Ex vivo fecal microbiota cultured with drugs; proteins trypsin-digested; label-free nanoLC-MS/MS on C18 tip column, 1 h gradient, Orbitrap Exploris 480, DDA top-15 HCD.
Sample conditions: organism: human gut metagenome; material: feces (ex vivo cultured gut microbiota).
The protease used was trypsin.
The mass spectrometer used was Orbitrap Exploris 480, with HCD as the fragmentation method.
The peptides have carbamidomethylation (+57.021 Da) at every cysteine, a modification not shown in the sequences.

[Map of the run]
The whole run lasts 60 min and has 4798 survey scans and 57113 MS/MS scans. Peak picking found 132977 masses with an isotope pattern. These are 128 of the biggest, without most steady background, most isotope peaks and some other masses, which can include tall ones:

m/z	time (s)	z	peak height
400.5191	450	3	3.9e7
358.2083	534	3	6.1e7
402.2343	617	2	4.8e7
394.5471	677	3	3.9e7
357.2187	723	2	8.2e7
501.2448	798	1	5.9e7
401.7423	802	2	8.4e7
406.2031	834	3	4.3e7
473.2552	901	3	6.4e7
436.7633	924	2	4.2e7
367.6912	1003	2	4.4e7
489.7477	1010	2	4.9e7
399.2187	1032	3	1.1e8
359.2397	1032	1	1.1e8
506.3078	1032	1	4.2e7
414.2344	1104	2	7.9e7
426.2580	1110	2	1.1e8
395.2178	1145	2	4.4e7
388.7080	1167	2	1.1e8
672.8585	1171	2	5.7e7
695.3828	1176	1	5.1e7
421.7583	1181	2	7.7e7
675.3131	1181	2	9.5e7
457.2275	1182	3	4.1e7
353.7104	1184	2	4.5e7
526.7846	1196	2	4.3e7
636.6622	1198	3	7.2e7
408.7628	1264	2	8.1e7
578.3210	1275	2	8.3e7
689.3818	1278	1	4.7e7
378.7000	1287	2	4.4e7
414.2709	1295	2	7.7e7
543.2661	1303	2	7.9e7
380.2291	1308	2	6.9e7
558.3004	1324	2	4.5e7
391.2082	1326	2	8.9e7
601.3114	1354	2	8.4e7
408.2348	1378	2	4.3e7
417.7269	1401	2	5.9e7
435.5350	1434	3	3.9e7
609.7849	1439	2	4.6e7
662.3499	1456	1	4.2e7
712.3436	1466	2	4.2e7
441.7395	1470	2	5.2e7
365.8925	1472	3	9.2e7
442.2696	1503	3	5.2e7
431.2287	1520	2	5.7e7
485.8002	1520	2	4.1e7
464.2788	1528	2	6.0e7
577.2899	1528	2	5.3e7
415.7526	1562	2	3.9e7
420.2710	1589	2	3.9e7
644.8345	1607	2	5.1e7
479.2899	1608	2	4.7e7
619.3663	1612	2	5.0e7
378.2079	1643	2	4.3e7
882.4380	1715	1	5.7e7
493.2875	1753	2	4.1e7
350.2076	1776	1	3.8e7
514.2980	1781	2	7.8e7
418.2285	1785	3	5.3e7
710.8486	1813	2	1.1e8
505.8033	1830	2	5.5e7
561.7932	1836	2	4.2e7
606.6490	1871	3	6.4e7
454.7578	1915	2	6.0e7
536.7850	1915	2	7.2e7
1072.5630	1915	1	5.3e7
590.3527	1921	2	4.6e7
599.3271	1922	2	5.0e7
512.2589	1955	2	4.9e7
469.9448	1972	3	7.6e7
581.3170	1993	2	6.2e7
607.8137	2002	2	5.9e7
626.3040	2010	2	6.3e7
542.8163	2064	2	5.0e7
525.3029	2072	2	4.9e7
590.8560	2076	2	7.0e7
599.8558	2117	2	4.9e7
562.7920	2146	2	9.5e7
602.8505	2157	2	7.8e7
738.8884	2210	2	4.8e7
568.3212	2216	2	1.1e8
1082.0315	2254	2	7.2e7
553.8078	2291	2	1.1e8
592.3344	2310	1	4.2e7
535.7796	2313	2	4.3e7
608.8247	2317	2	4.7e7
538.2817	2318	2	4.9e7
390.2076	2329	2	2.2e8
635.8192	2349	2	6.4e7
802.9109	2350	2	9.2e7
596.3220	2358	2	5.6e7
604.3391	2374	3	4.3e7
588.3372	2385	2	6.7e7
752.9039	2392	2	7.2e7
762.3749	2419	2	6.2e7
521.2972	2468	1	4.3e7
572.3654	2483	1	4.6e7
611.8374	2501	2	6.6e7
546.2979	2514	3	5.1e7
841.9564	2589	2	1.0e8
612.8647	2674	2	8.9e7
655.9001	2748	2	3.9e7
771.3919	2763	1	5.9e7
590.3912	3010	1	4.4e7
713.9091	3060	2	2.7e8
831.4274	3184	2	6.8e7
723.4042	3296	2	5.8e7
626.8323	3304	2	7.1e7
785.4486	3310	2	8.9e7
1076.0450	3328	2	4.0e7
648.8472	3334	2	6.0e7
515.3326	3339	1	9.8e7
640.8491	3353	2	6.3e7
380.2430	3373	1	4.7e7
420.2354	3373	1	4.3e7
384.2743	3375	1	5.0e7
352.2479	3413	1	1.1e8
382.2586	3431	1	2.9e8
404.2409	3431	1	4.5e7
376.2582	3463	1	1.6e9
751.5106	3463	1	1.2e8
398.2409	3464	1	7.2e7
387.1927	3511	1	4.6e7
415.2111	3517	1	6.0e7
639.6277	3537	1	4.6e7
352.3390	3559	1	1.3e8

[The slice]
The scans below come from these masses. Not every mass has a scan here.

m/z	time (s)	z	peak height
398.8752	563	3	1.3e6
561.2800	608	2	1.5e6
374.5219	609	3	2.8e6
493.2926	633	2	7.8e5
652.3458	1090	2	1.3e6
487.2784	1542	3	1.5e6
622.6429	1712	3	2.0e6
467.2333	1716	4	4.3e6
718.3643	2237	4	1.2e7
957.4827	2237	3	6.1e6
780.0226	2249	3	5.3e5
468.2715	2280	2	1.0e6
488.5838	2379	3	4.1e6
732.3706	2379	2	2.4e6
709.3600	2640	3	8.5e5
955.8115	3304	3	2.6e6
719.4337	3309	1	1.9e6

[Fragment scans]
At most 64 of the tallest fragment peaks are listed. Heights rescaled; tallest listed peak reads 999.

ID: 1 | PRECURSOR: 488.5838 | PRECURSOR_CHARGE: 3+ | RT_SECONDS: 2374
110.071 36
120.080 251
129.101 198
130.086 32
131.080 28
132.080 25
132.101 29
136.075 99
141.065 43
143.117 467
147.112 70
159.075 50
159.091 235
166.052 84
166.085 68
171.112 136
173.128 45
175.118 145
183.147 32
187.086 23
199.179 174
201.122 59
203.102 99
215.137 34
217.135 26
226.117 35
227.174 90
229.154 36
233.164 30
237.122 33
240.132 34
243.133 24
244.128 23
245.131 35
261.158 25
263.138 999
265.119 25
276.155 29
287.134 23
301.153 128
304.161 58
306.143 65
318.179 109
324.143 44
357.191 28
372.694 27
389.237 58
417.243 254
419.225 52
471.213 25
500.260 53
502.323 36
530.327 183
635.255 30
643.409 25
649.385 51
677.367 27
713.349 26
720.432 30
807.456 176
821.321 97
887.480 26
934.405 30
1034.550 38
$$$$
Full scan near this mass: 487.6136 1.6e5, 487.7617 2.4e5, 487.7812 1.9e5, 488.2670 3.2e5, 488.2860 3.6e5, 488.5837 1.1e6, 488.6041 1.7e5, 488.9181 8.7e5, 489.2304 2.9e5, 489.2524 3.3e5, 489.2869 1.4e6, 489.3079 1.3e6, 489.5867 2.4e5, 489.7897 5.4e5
Peak assignments: 175.118 (y1 +R), 304.161 (y2 +E), 417.243 (y3 +L), 530.327 (y4 +I), 643.409 (y5 +L), 887.480 (y7 +ED), 1034.550 (y8 +F), 821.321 (b7), 934.405 (b8 +L), 287.134 (y2-NH3), 159.075 (a2), 120.080 (imm(F))
Hits:
- ADDKFEDLILER, probability 0.99

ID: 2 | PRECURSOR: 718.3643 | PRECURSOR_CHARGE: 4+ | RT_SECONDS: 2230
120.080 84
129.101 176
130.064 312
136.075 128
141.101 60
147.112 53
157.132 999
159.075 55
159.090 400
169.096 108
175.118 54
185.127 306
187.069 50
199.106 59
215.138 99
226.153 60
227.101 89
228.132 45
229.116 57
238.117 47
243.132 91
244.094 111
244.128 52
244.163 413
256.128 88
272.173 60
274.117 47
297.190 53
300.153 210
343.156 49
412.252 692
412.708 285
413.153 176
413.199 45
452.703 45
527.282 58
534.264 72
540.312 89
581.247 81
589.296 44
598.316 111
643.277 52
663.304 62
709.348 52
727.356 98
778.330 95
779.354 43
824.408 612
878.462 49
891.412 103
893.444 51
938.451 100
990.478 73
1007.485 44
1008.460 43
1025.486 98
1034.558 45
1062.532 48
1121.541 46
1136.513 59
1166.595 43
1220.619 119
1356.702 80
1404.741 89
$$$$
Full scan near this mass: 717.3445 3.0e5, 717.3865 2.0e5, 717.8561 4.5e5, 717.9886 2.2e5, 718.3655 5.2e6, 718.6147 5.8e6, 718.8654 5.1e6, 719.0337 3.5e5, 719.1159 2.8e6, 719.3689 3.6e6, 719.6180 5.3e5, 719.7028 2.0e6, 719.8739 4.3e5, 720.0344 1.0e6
Peak assignments: 147.112 (y1 +K), 244.163 (y2 +P), 412.252 (y4 +PA), 598.316 (y6 +AD), 727.356 (y7 +E), 824.408 (y8 +P), 412.708 (y8++), 938.451 (y9 +N), 1025.486 (y10 +S), 185.127 (b2 +AI), 300.153 (b3 +D), 527.282 (b6 +AGV), 1404.741 (b14), 129.101 (y1-H2O), 226.153 (y2-H2O), 297.190 (y3-H2O), 709.348 (y7-H2O), 1008.460 (y10-NH3), 157.132 (a2), 141.101 (int PA-CO), 159.075 (int AS), 169.096 (int PA), 187.069 (int DA), 199.106 (int PE-CO), 227.101 (int PE), 228.132 (int AGV), 229.116 (int ID), 238.117 (int PAS-H2O), 256.128 (int PAS), 274.117 (int SW), 343.156 (int DAGV), 643.277 (int PASWSN), 159.090 (imm(W))
Hits:
- AIDAGVDAIHKVDVPASWSNPEADPAPK, probability 0.90

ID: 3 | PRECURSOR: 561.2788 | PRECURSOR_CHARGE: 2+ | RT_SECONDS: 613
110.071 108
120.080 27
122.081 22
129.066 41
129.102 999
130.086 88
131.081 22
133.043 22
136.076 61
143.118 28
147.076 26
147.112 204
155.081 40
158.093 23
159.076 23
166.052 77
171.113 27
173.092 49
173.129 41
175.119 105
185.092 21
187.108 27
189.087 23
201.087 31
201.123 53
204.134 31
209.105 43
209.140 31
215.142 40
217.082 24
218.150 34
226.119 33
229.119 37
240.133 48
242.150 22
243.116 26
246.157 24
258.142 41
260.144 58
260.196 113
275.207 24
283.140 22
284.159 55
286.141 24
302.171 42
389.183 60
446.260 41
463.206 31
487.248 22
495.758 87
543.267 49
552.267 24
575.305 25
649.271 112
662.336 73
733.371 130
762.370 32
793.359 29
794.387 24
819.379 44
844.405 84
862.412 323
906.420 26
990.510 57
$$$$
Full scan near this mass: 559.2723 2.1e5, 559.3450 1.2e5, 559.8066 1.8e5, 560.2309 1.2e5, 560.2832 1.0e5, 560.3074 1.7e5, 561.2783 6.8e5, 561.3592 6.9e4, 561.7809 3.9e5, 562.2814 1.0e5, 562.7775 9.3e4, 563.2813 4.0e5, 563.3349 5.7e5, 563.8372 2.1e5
Peak assignments: 147.112 (y1 +K), 260.196 (y2 +L), 446.260 (y4 +GE), 575.305 (y5 +E), 662.336 (y6 +S), 733.371 (y7 +A), 862.412 (y8 +E), 990.510 (y9 +K), 495.758 (y9++), 260.144 (b2 +MK), 389.183 (b3 +E), 129.102 (y1-H2O), 130.086 (y1-NH3), 844.405 (y8-H2O), 487.248 (y9-NH3++), 243.116 (b2-NH3), 552.267 (prec-H2O++)
Hits:
- MKEASEGELK, probability 0.99

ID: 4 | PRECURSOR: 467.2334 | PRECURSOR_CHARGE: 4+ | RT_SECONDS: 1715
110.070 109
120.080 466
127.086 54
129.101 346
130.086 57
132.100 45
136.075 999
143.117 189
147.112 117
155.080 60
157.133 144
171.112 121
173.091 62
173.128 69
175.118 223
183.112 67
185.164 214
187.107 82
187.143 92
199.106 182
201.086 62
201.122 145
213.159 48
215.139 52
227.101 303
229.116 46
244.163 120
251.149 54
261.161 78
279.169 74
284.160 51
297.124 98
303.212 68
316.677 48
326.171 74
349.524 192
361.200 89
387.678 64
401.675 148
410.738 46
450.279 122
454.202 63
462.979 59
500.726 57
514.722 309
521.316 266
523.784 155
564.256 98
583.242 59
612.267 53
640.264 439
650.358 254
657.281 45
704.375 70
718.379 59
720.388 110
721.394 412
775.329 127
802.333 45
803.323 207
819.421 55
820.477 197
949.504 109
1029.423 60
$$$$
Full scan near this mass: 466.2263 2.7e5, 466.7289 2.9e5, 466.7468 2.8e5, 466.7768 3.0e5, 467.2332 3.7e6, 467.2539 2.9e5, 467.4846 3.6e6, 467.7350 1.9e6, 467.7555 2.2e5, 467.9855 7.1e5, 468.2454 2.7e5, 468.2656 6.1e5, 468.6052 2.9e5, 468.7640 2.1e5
Peak assignments: 175.118 (y1 +R), 303.212 (y2 +K), 450.279 (y3 +F), 521.316 (y4 +A), 261.161 (y4++), 650.358 (y5 +E), 721.394 (y6 +A), 361.200 (y6++), 410.738 (y7++ +V), 949.504 (y8 +E), 523.784 (y9++ +P), 349.524 (y9+++), 316.677 (y5-H2O++), 704.375 (y6-NH3), 454.202 (b4-NH3), 583.242 (b5-NH3), 640.264 (b6-NH3), 803.323 (b7-NH3), 401.675 (b7-H2O++), 1029.423 (b9-NH3), 514.722 (b9-H2O++), 564.256 (b10-H2O++), 462.979 (prec-NH3++++), 143.117 (int VA-CO), 171.112 (int VA), 173.091 (int AE-CO), 199.106 (int PE-CO), 201.086 (int AE), 201.122 (int EV-CO), 227.101 (int PE), 229.116 (int EV), 326.171 (int PEV), 120.080 (imm(F)), 136.075 (imm(Y))
Hits:
- QADREGYPEVAEAFKR, probability 0.99

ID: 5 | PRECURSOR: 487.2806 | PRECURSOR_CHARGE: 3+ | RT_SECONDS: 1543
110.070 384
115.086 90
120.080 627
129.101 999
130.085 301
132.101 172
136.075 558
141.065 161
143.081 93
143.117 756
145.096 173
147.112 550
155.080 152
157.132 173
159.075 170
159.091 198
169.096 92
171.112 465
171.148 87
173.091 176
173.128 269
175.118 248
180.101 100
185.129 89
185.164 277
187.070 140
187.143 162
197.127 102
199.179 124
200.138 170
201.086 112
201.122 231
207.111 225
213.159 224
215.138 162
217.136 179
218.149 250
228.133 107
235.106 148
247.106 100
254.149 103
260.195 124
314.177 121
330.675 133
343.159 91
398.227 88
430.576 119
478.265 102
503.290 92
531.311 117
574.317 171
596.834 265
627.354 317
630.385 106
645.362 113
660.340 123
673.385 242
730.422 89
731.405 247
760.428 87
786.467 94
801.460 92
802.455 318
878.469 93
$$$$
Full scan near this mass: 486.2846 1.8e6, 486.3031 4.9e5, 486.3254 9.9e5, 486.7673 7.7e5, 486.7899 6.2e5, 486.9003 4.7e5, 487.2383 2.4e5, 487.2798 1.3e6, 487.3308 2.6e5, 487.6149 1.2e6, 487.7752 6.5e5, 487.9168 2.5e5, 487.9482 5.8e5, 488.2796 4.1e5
Peak assignments: 147.112 (y1 +K), 218.149 (y2 +A), 531.311 (y5 +VDV), 630.385 (y6 +V), 596.834 (y12++), 398.227 (y12+++), 645.362 (y13++ +P), 430.576 (y13+++), 171.112 (b2 +VA), 129.101 (y1-H2O), 130.085 (y1-NH3), 200.138 (y2-H2O), 201.122 (y2-NH3), 503.290 (b6-H2O), 143.117 (a2), 254.149 (int PGV), 110.070 (imm(H))
Hits:
- VAPPGVTAHVVDVAK, probability 0.90

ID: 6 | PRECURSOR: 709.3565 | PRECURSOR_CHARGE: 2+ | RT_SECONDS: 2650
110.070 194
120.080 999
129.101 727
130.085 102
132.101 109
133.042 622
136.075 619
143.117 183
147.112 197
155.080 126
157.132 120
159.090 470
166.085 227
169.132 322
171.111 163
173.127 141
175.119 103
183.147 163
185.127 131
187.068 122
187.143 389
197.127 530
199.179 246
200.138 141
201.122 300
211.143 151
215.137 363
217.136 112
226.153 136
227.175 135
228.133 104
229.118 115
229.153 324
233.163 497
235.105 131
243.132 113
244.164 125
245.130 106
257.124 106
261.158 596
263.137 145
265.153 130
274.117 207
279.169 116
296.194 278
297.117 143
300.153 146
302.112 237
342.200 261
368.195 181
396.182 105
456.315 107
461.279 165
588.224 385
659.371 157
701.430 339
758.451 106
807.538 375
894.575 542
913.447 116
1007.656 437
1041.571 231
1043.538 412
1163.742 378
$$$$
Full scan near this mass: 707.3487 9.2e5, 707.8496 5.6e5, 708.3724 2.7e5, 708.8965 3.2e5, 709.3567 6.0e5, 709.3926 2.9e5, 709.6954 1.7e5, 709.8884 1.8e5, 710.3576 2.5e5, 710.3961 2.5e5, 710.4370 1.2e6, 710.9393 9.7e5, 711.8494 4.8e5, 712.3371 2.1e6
Peak assignments: -
Hits: none found

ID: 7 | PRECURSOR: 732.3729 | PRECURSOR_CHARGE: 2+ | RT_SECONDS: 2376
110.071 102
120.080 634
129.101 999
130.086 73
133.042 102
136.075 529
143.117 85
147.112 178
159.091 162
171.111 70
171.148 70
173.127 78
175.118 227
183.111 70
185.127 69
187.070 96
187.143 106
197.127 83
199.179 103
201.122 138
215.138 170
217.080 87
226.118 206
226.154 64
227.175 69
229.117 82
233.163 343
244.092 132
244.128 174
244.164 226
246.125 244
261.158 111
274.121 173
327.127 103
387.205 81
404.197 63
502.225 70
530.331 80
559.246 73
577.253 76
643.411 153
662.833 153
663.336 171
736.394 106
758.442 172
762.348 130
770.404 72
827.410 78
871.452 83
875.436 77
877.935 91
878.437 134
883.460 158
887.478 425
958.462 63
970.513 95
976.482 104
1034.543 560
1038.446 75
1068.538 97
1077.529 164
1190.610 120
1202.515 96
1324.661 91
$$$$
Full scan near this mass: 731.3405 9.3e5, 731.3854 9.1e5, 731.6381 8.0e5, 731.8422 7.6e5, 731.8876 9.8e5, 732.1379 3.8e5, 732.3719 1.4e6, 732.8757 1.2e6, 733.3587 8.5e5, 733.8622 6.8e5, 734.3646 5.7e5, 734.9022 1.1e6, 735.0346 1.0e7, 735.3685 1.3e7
The same neutral mass as scan 1, in a different charge state and at about the same time. The peaks in common include that scan's y1, y4, y5, y7 and y8.
Peak assignments: 175.118 (y1 +R), 530.331 (y4 +ILE), 643.411 (y5 +L), 758.442 (y6 +D), 887.478 (y7 +E), 1034.543 (y8 +F), 187.070 (b2 +AD), 577.253 (b5 +DKF), 559.246 (b5-H2O), 120.080 (imm(F))
Hits:
- ADDKFEDLILER, probability 0.99

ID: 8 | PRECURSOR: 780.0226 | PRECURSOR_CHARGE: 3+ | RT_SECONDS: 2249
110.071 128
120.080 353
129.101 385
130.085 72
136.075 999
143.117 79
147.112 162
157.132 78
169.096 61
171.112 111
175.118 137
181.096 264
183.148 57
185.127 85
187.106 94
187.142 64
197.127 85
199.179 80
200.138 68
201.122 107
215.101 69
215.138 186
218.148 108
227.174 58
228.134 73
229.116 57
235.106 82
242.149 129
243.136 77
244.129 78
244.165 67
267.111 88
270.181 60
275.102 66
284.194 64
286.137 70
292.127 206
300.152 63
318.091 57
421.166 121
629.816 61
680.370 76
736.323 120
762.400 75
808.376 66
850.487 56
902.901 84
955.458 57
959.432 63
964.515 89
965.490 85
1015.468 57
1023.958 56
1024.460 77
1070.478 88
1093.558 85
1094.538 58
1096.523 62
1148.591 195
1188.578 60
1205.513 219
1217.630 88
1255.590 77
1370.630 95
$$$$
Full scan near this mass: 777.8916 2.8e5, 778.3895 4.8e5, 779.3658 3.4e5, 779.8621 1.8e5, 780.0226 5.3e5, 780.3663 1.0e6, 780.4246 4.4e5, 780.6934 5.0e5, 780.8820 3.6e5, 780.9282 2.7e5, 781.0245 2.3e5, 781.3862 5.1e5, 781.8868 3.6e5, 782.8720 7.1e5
Peak assignments: 147.112 (y1 +K), 218.148 (y2 +A), 808.376 (y7), 955.458 (y8 +F), 1070.478 (y9 +D), 1255.590 (y11 +GK), 1370.630 (y12 +N[Deamidated]), 736.323 (y13++ +T), 902.901 (y16++ +ADF), 959.432 (y17++ +I), 1023.958 (y18++ +E), 292.127 (b2 +YQ), 421.166 (b3 +E), 129.101 (y1-H2O), 130.085 (y1-NH3), 200.138 (y2-H2O), 201.122 (y2-NH3), 1015.468 (y18-NH3++), 275.102 (b2-NH3), 300.152 (int IAD), 120.080 (imm(F)), 136.075 (imm(Y)), 1024.460 (y18++ M+1)
Hits:
- YQEIADFTN[Deamidated]GKDFTTCDIAK, probability 0.98

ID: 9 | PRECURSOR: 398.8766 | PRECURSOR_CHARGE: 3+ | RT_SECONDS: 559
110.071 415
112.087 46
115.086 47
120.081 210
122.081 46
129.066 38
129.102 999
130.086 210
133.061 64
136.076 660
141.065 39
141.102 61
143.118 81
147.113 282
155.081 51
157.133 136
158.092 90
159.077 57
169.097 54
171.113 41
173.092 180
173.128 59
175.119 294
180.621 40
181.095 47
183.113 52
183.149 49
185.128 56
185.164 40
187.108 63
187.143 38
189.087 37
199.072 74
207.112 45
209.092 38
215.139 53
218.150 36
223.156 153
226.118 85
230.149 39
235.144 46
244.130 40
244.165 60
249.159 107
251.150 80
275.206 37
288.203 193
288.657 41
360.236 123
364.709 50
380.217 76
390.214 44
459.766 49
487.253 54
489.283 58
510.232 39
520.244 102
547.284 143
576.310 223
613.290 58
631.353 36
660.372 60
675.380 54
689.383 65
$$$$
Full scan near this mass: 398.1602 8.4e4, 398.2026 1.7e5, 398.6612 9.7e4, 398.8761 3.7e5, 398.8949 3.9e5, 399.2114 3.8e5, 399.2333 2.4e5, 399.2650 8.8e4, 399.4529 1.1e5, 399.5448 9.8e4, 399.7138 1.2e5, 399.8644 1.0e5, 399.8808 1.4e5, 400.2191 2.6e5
Peak assignments: 175.119 (y1 +R), 360.236 (y3 +GK), 180.621 (y3++), 489.283 (y4 +E), 576.310 (y5 +S), 288.657 (y5++), 675.380 (y6 +V), 244.130 (b2 +DK), 520.244 (b4 +EF), 158.092 (y1-NH3), 226.118 (b2-H2O), 112.087 (imm(R-NH3)), 120.081 (imm(F))
Hits:
- DKEFVSEGKR, probability 0.98

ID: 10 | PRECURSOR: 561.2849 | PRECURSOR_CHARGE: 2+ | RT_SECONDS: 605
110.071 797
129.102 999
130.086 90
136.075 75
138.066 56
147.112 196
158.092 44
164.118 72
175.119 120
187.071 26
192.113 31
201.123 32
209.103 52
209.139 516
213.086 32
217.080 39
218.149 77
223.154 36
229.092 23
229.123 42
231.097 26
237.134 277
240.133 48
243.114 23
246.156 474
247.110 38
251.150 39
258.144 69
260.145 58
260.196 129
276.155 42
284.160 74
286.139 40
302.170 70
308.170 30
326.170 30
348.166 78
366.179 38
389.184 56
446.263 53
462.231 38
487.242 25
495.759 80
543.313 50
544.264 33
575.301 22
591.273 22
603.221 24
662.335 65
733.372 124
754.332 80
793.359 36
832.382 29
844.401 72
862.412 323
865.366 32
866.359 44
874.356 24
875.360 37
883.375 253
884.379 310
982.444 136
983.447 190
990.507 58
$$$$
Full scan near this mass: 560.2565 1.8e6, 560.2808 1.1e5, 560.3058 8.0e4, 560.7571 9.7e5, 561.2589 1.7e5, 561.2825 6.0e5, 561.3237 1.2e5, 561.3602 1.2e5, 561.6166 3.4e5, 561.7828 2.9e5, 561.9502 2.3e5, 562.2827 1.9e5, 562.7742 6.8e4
Same precursor as scan 3 and at about the same time. Recurring here: scan 3's y2, y4, y5, y6, y7, y8, y9 and y9++.
Peak assignments: 147.112 (y1 +K), 260.196 (y2 +L), 446.263 (y4 +GE), 575.301 (y5 +E), 662.335 (y6 +S), 733.372 (y7 +A), 862.412 (y8 +E), 990.507 (y9 +K), 495.759 (y9++), 260.145 (b2 +MK), 389.184 (b3 +E), 129.102 (y1-H2O), 130.086 (y1-NH3), 844.401 (y8-H2O), 487.242 (y9-NH3++), 243.114 (b2-NH3)
Hits:
- MKEASEGELK, probability 0.90

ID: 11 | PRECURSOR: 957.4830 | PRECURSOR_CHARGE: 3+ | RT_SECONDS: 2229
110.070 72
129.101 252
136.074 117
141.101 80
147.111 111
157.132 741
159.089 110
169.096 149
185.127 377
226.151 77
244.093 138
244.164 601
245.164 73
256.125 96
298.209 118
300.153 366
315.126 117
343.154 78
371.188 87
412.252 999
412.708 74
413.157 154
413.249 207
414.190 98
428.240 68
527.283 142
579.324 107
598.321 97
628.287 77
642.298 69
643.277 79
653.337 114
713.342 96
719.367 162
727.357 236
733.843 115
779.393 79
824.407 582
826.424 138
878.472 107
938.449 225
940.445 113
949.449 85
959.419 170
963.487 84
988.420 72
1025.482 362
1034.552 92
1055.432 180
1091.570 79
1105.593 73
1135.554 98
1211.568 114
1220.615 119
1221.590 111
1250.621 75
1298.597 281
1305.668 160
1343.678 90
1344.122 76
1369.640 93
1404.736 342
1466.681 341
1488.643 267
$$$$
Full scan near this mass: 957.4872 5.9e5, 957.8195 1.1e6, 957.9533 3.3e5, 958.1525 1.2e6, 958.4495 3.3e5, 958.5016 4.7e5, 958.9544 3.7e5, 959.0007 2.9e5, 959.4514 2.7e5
The same neutral mass as scan 2, in a different charge state and at about the same time. Recurring here: scan 2's y2, y4, y6, y7, y8, y8++, y9 and y10.
Peak assignments: 147.111 (y1 +K), 244.164 (y2 +P), 412.252 (y4 +PA), 598.321 (y6 +AD), 727.357 (y7 +E), 824.407 (y8 +P), 412.708 (y8++), 938.449 (y9 +N), 1025.482 (y10 +S), 1211.568 (y11 +W), 1298.597 (y12 +S), 1369.640 (y13 +A), 1466.681 (y14 +P), 733.843 (y14++), 1250.621 (y24++), 185.127 (b2 +AI), 300.153 (b3 +D), 371.188 (b4 +A), 527.283 (b6 +GV), 642.298 (b7 +D), 713.342 (b8 +A), 826.424 (b9 +I), 963.487 (b10 +H), 1091.570 (b11 +K), 1305.668 (b13 +VD), 653.337 (b13++), 1404.736 (b14 +V), 129.101 (y1-H2O), 226.151 (y2-H2O), 157.132 (a2), 141.101 (int PA-CO), 169.096 (int PA), 244.093 (int DAG), 256.125 (int PAS), 643.277 (int PASWSN), 110.070 (imm(H)), 159.089 (imm(W))
Hits:
- AIDAGVDAIHKVDVPASWSNPEADPAPK, probability 0.99

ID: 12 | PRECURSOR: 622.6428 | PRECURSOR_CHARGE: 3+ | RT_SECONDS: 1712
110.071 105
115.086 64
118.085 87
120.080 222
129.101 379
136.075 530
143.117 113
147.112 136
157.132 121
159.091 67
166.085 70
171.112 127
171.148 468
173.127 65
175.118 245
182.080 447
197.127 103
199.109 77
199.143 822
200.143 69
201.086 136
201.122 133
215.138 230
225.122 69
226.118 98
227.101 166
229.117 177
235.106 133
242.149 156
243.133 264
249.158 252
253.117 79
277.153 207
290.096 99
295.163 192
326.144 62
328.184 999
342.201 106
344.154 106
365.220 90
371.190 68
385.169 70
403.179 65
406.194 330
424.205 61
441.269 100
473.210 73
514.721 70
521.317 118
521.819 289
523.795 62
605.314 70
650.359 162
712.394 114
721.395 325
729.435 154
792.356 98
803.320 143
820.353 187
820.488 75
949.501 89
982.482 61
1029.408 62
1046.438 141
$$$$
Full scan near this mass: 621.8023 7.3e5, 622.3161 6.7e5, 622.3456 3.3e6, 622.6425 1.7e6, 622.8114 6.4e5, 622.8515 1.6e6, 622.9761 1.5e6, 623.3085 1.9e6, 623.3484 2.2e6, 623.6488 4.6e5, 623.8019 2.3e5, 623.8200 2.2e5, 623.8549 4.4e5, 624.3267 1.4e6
The same neutral mass as scan 4, at another charge and at about the same time. Shared peaks include scan 4's y1, y4, y5, y6 and y8.
Peak assignments: 175.118 (y1 +R), 521.317 (y4 +AFK), 650.359 (y5 +E), 721.395 (y6 +A), 949.501 (y8 +EV), 605.314 (y10++ +YP), 820.353 (b7), 1046.438 (b9 +PE), 803.320 (b7-NH3), 514.721 (b9-H2O++), 792.356 (a7), 371.190 (int VAEA), 120.080 (imm(F)), 136.075 (imm(Y))
Hits:
- QADREGYPEVAEAFKR, probability 0.99

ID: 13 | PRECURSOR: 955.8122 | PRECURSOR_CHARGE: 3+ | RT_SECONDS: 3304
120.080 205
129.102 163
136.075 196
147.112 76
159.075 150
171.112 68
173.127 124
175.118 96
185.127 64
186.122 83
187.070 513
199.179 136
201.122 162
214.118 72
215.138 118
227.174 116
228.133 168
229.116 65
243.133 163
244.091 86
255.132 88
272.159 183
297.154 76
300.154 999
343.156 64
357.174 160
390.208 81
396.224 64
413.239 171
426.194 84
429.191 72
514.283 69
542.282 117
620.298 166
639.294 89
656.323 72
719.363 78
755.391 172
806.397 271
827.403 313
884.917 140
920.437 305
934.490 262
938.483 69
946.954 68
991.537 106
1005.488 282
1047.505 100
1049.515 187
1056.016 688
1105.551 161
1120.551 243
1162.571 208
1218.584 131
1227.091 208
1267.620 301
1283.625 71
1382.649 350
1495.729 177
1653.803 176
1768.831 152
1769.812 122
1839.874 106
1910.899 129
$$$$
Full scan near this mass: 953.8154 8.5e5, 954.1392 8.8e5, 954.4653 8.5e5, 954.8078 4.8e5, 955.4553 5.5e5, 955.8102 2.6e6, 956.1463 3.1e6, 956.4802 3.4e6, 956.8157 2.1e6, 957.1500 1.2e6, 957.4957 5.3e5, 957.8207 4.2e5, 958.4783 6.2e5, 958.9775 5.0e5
Peak assignments: 175.118 (y1 +R), 390.208 (y3 +NT), 620.298 (y5 +TE), 719.363 (y6 +V), 806.397 (y7 +S), 934.490 (y8 +K), 1049.515 (y9 +D), 1120.551 (y10 +A), 1267.620 (y11 +F), 1382.649 (y12 +D), 1495.729 (y13 +I), 1653.803 (y15 +GT), 827.403 (y15++), 1768.831 (y16 +D), 884.917 (y16++), 1839.874 (y17 +A), 920.437 (y17++), 1910.899 (y18 +A), 1005.488 (y19++ +V), 1056.016 (y20++ +T), 1105.551 (y21++ +V), 1162.571 (y22++ +N), 1227.091 (y23++ +E), 1283.625 (y24++ +L), 187.070 (b2 +DA), 300.154 (b3 +L), 413.239 (b4 +L), 542.282 (b5 +E), 656.323 (b6 +N), 755.391 (b7 +V), 946.954 (y18-H2O++), 1047.505 (y20-NH3++), 1218.584 (y23-NH3++), 639.294 (b6-NH3), 938.483 (b9-NH3), 159.075 (a2), 272.159 (a3), 514.283 (a5), 171.112 (int VA), 173.127 (int VT-CO), 185.127 (int AL), 186.122 (int NV-CO), 199.179 (int LL-CO), 201.122 (int VT), 214.118 (int NV), 215.138 (int TI), 227.174 (int LL), 229.116 (int ID), 243.133 (int LE), 244.091 (int EN), 357.174 (int LEN), 120.080 (imm(F))
Hits:
- DALLENVTVAADGTIDFADKSVTENTR, probability 0.99

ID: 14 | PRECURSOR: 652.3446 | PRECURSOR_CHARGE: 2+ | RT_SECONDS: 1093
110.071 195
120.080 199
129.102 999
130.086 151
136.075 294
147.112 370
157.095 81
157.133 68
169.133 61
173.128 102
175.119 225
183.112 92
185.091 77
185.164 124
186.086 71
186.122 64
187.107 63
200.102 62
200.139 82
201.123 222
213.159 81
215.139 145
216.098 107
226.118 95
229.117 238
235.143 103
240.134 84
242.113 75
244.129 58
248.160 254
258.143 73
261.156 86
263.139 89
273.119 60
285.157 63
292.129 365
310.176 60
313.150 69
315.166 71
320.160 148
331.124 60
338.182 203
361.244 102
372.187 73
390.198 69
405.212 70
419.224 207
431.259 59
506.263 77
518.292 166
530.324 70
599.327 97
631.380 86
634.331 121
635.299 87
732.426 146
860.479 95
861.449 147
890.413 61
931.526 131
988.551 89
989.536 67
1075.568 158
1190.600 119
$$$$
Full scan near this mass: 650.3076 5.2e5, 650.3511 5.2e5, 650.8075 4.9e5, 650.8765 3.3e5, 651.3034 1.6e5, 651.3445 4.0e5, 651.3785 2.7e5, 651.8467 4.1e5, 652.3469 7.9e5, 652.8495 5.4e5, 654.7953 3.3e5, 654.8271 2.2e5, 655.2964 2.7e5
Peak assignments: 147.112 (y1 +K), 261.156 (y2 +N), 419.224 (y4 +GT), 518.292 (y5 +V), 631.380 (y6 +I), 732.426 (y7 +T), 860.479 (y8 +Q), 931.526 (y9 +A), 988.551 (y10 +G), 1075.568 (y11 +S), 1190.600 (y12 +D), 229.117 (b2 +ID), 129.102 (y1-H2O), 130.086 (y1-NH3), 244.129 (y2-NH3), 201.123 (a2), 216.098 (int SGA), 240.134 (int VGT-H2O), 258.143 (int VGT), 273.119 (int GTN), 331.124 (int DSGA), 372.187 (int VGTN)
Hits:
- IDSGAQTIVGTNK, probability 0.99

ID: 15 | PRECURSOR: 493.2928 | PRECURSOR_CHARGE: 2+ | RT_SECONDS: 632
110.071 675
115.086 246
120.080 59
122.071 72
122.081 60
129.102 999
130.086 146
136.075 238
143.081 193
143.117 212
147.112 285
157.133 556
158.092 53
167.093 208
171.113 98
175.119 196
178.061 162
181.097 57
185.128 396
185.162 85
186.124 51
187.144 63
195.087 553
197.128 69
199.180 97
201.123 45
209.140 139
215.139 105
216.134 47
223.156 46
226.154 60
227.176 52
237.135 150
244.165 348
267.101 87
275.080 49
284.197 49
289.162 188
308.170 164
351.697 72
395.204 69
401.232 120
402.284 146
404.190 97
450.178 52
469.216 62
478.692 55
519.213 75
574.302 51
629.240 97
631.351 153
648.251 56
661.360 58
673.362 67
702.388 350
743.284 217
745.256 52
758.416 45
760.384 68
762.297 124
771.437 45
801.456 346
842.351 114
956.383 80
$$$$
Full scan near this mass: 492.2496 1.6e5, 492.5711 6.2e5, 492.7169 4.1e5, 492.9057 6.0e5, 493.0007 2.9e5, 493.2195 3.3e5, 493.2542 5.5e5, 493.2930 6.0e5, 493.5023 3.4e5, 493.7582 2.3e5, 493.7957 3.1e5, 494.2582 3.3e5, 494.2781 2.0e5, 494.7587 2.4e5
Peak assignments: 147.112 (y1 +K), 402.284 (y3 +VR), 631.351 (y5 +ND), 702.388 (y6 +A), 351.697 (y6++), 801.456 (y7 +V), 401.232 (y7++), 185.128 (b2 +AI), 284.197 (b3 +V), 129.102 (y1-H2O), 130.086 (y1-NH3), 157.133 (a2)
Hits:
- AIVANDVRK, probability 0.98

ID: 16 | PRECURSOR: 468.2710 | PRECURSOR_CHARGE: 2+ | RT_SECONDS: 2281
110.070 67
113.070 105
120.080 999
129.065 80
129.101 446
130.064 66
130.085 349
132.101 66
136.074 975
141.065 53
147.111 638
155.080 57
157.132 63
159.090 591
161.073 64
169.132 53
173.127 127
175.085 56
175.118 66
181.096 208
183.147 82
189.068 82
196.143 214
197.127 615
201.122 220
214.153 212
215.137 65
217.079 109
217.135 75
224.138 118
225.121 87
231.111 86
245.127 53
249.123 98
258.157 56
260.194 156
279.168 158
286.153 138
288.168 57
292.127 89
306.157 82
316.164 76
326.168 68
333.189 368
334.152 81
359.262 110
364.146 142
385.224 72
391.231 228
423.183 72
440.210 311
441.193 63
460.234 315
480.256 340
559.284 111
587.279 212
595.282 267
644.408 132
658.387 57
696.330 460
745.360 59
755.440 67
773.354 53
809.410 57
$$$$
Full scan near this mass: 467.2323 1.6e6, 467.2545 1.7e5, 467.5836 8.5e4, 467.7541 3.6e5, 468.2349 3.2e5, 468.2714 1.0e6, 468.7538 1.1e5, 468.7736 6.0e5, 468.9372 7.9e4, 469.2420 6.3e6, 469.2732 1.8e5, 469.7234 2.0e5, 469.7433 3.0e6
Peak assignments: 147.111 (y1 +K), 260.194 (y2 +L), 359.262 (y3 +V), 644.408 (y5 +WV), 292.127 (b2 +YQ), 129.101 (y1-H2O), 130.085 (y1-NH3), 755.440 (y6-NH3), 136.074 (imm(Y)), 159.090 (imm(W))
Hits:
- YQWVVLK, probability 0.90

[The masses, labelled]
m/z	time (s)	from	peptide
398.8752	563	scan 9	DKEFVSEGKR
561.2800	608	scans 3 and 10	MKEASEGELK
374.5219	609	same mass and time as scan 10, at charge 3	MKEASEGELK
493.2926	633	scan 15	AIVANDVRK
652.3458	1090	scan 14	IDSGAQTIVGTNK
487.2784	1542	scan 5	VAPPGVTAHVVDVAK
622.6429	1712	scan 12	QADREGYPEVAEAFKR
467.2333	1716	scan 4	QADREGYPEVAEAFKR
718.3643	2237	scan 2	AIDAGVDAIHKVDVPASWSNPEADPAPK
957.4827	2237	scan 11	AIDAGVDAIHKVDVPASWSNPEADPAPK
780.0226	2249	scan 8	YQEIADFTN[Deamidated]GKDFTTCDIAK
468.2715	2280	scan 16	YQWVVLK
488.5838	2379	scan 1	ADDKFEDLILER
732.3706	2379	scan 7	ADDKFEDLILER
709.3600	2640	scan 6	not assigned
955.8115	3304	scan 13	DALLENVTVAADGTIDFADKSVTENTR
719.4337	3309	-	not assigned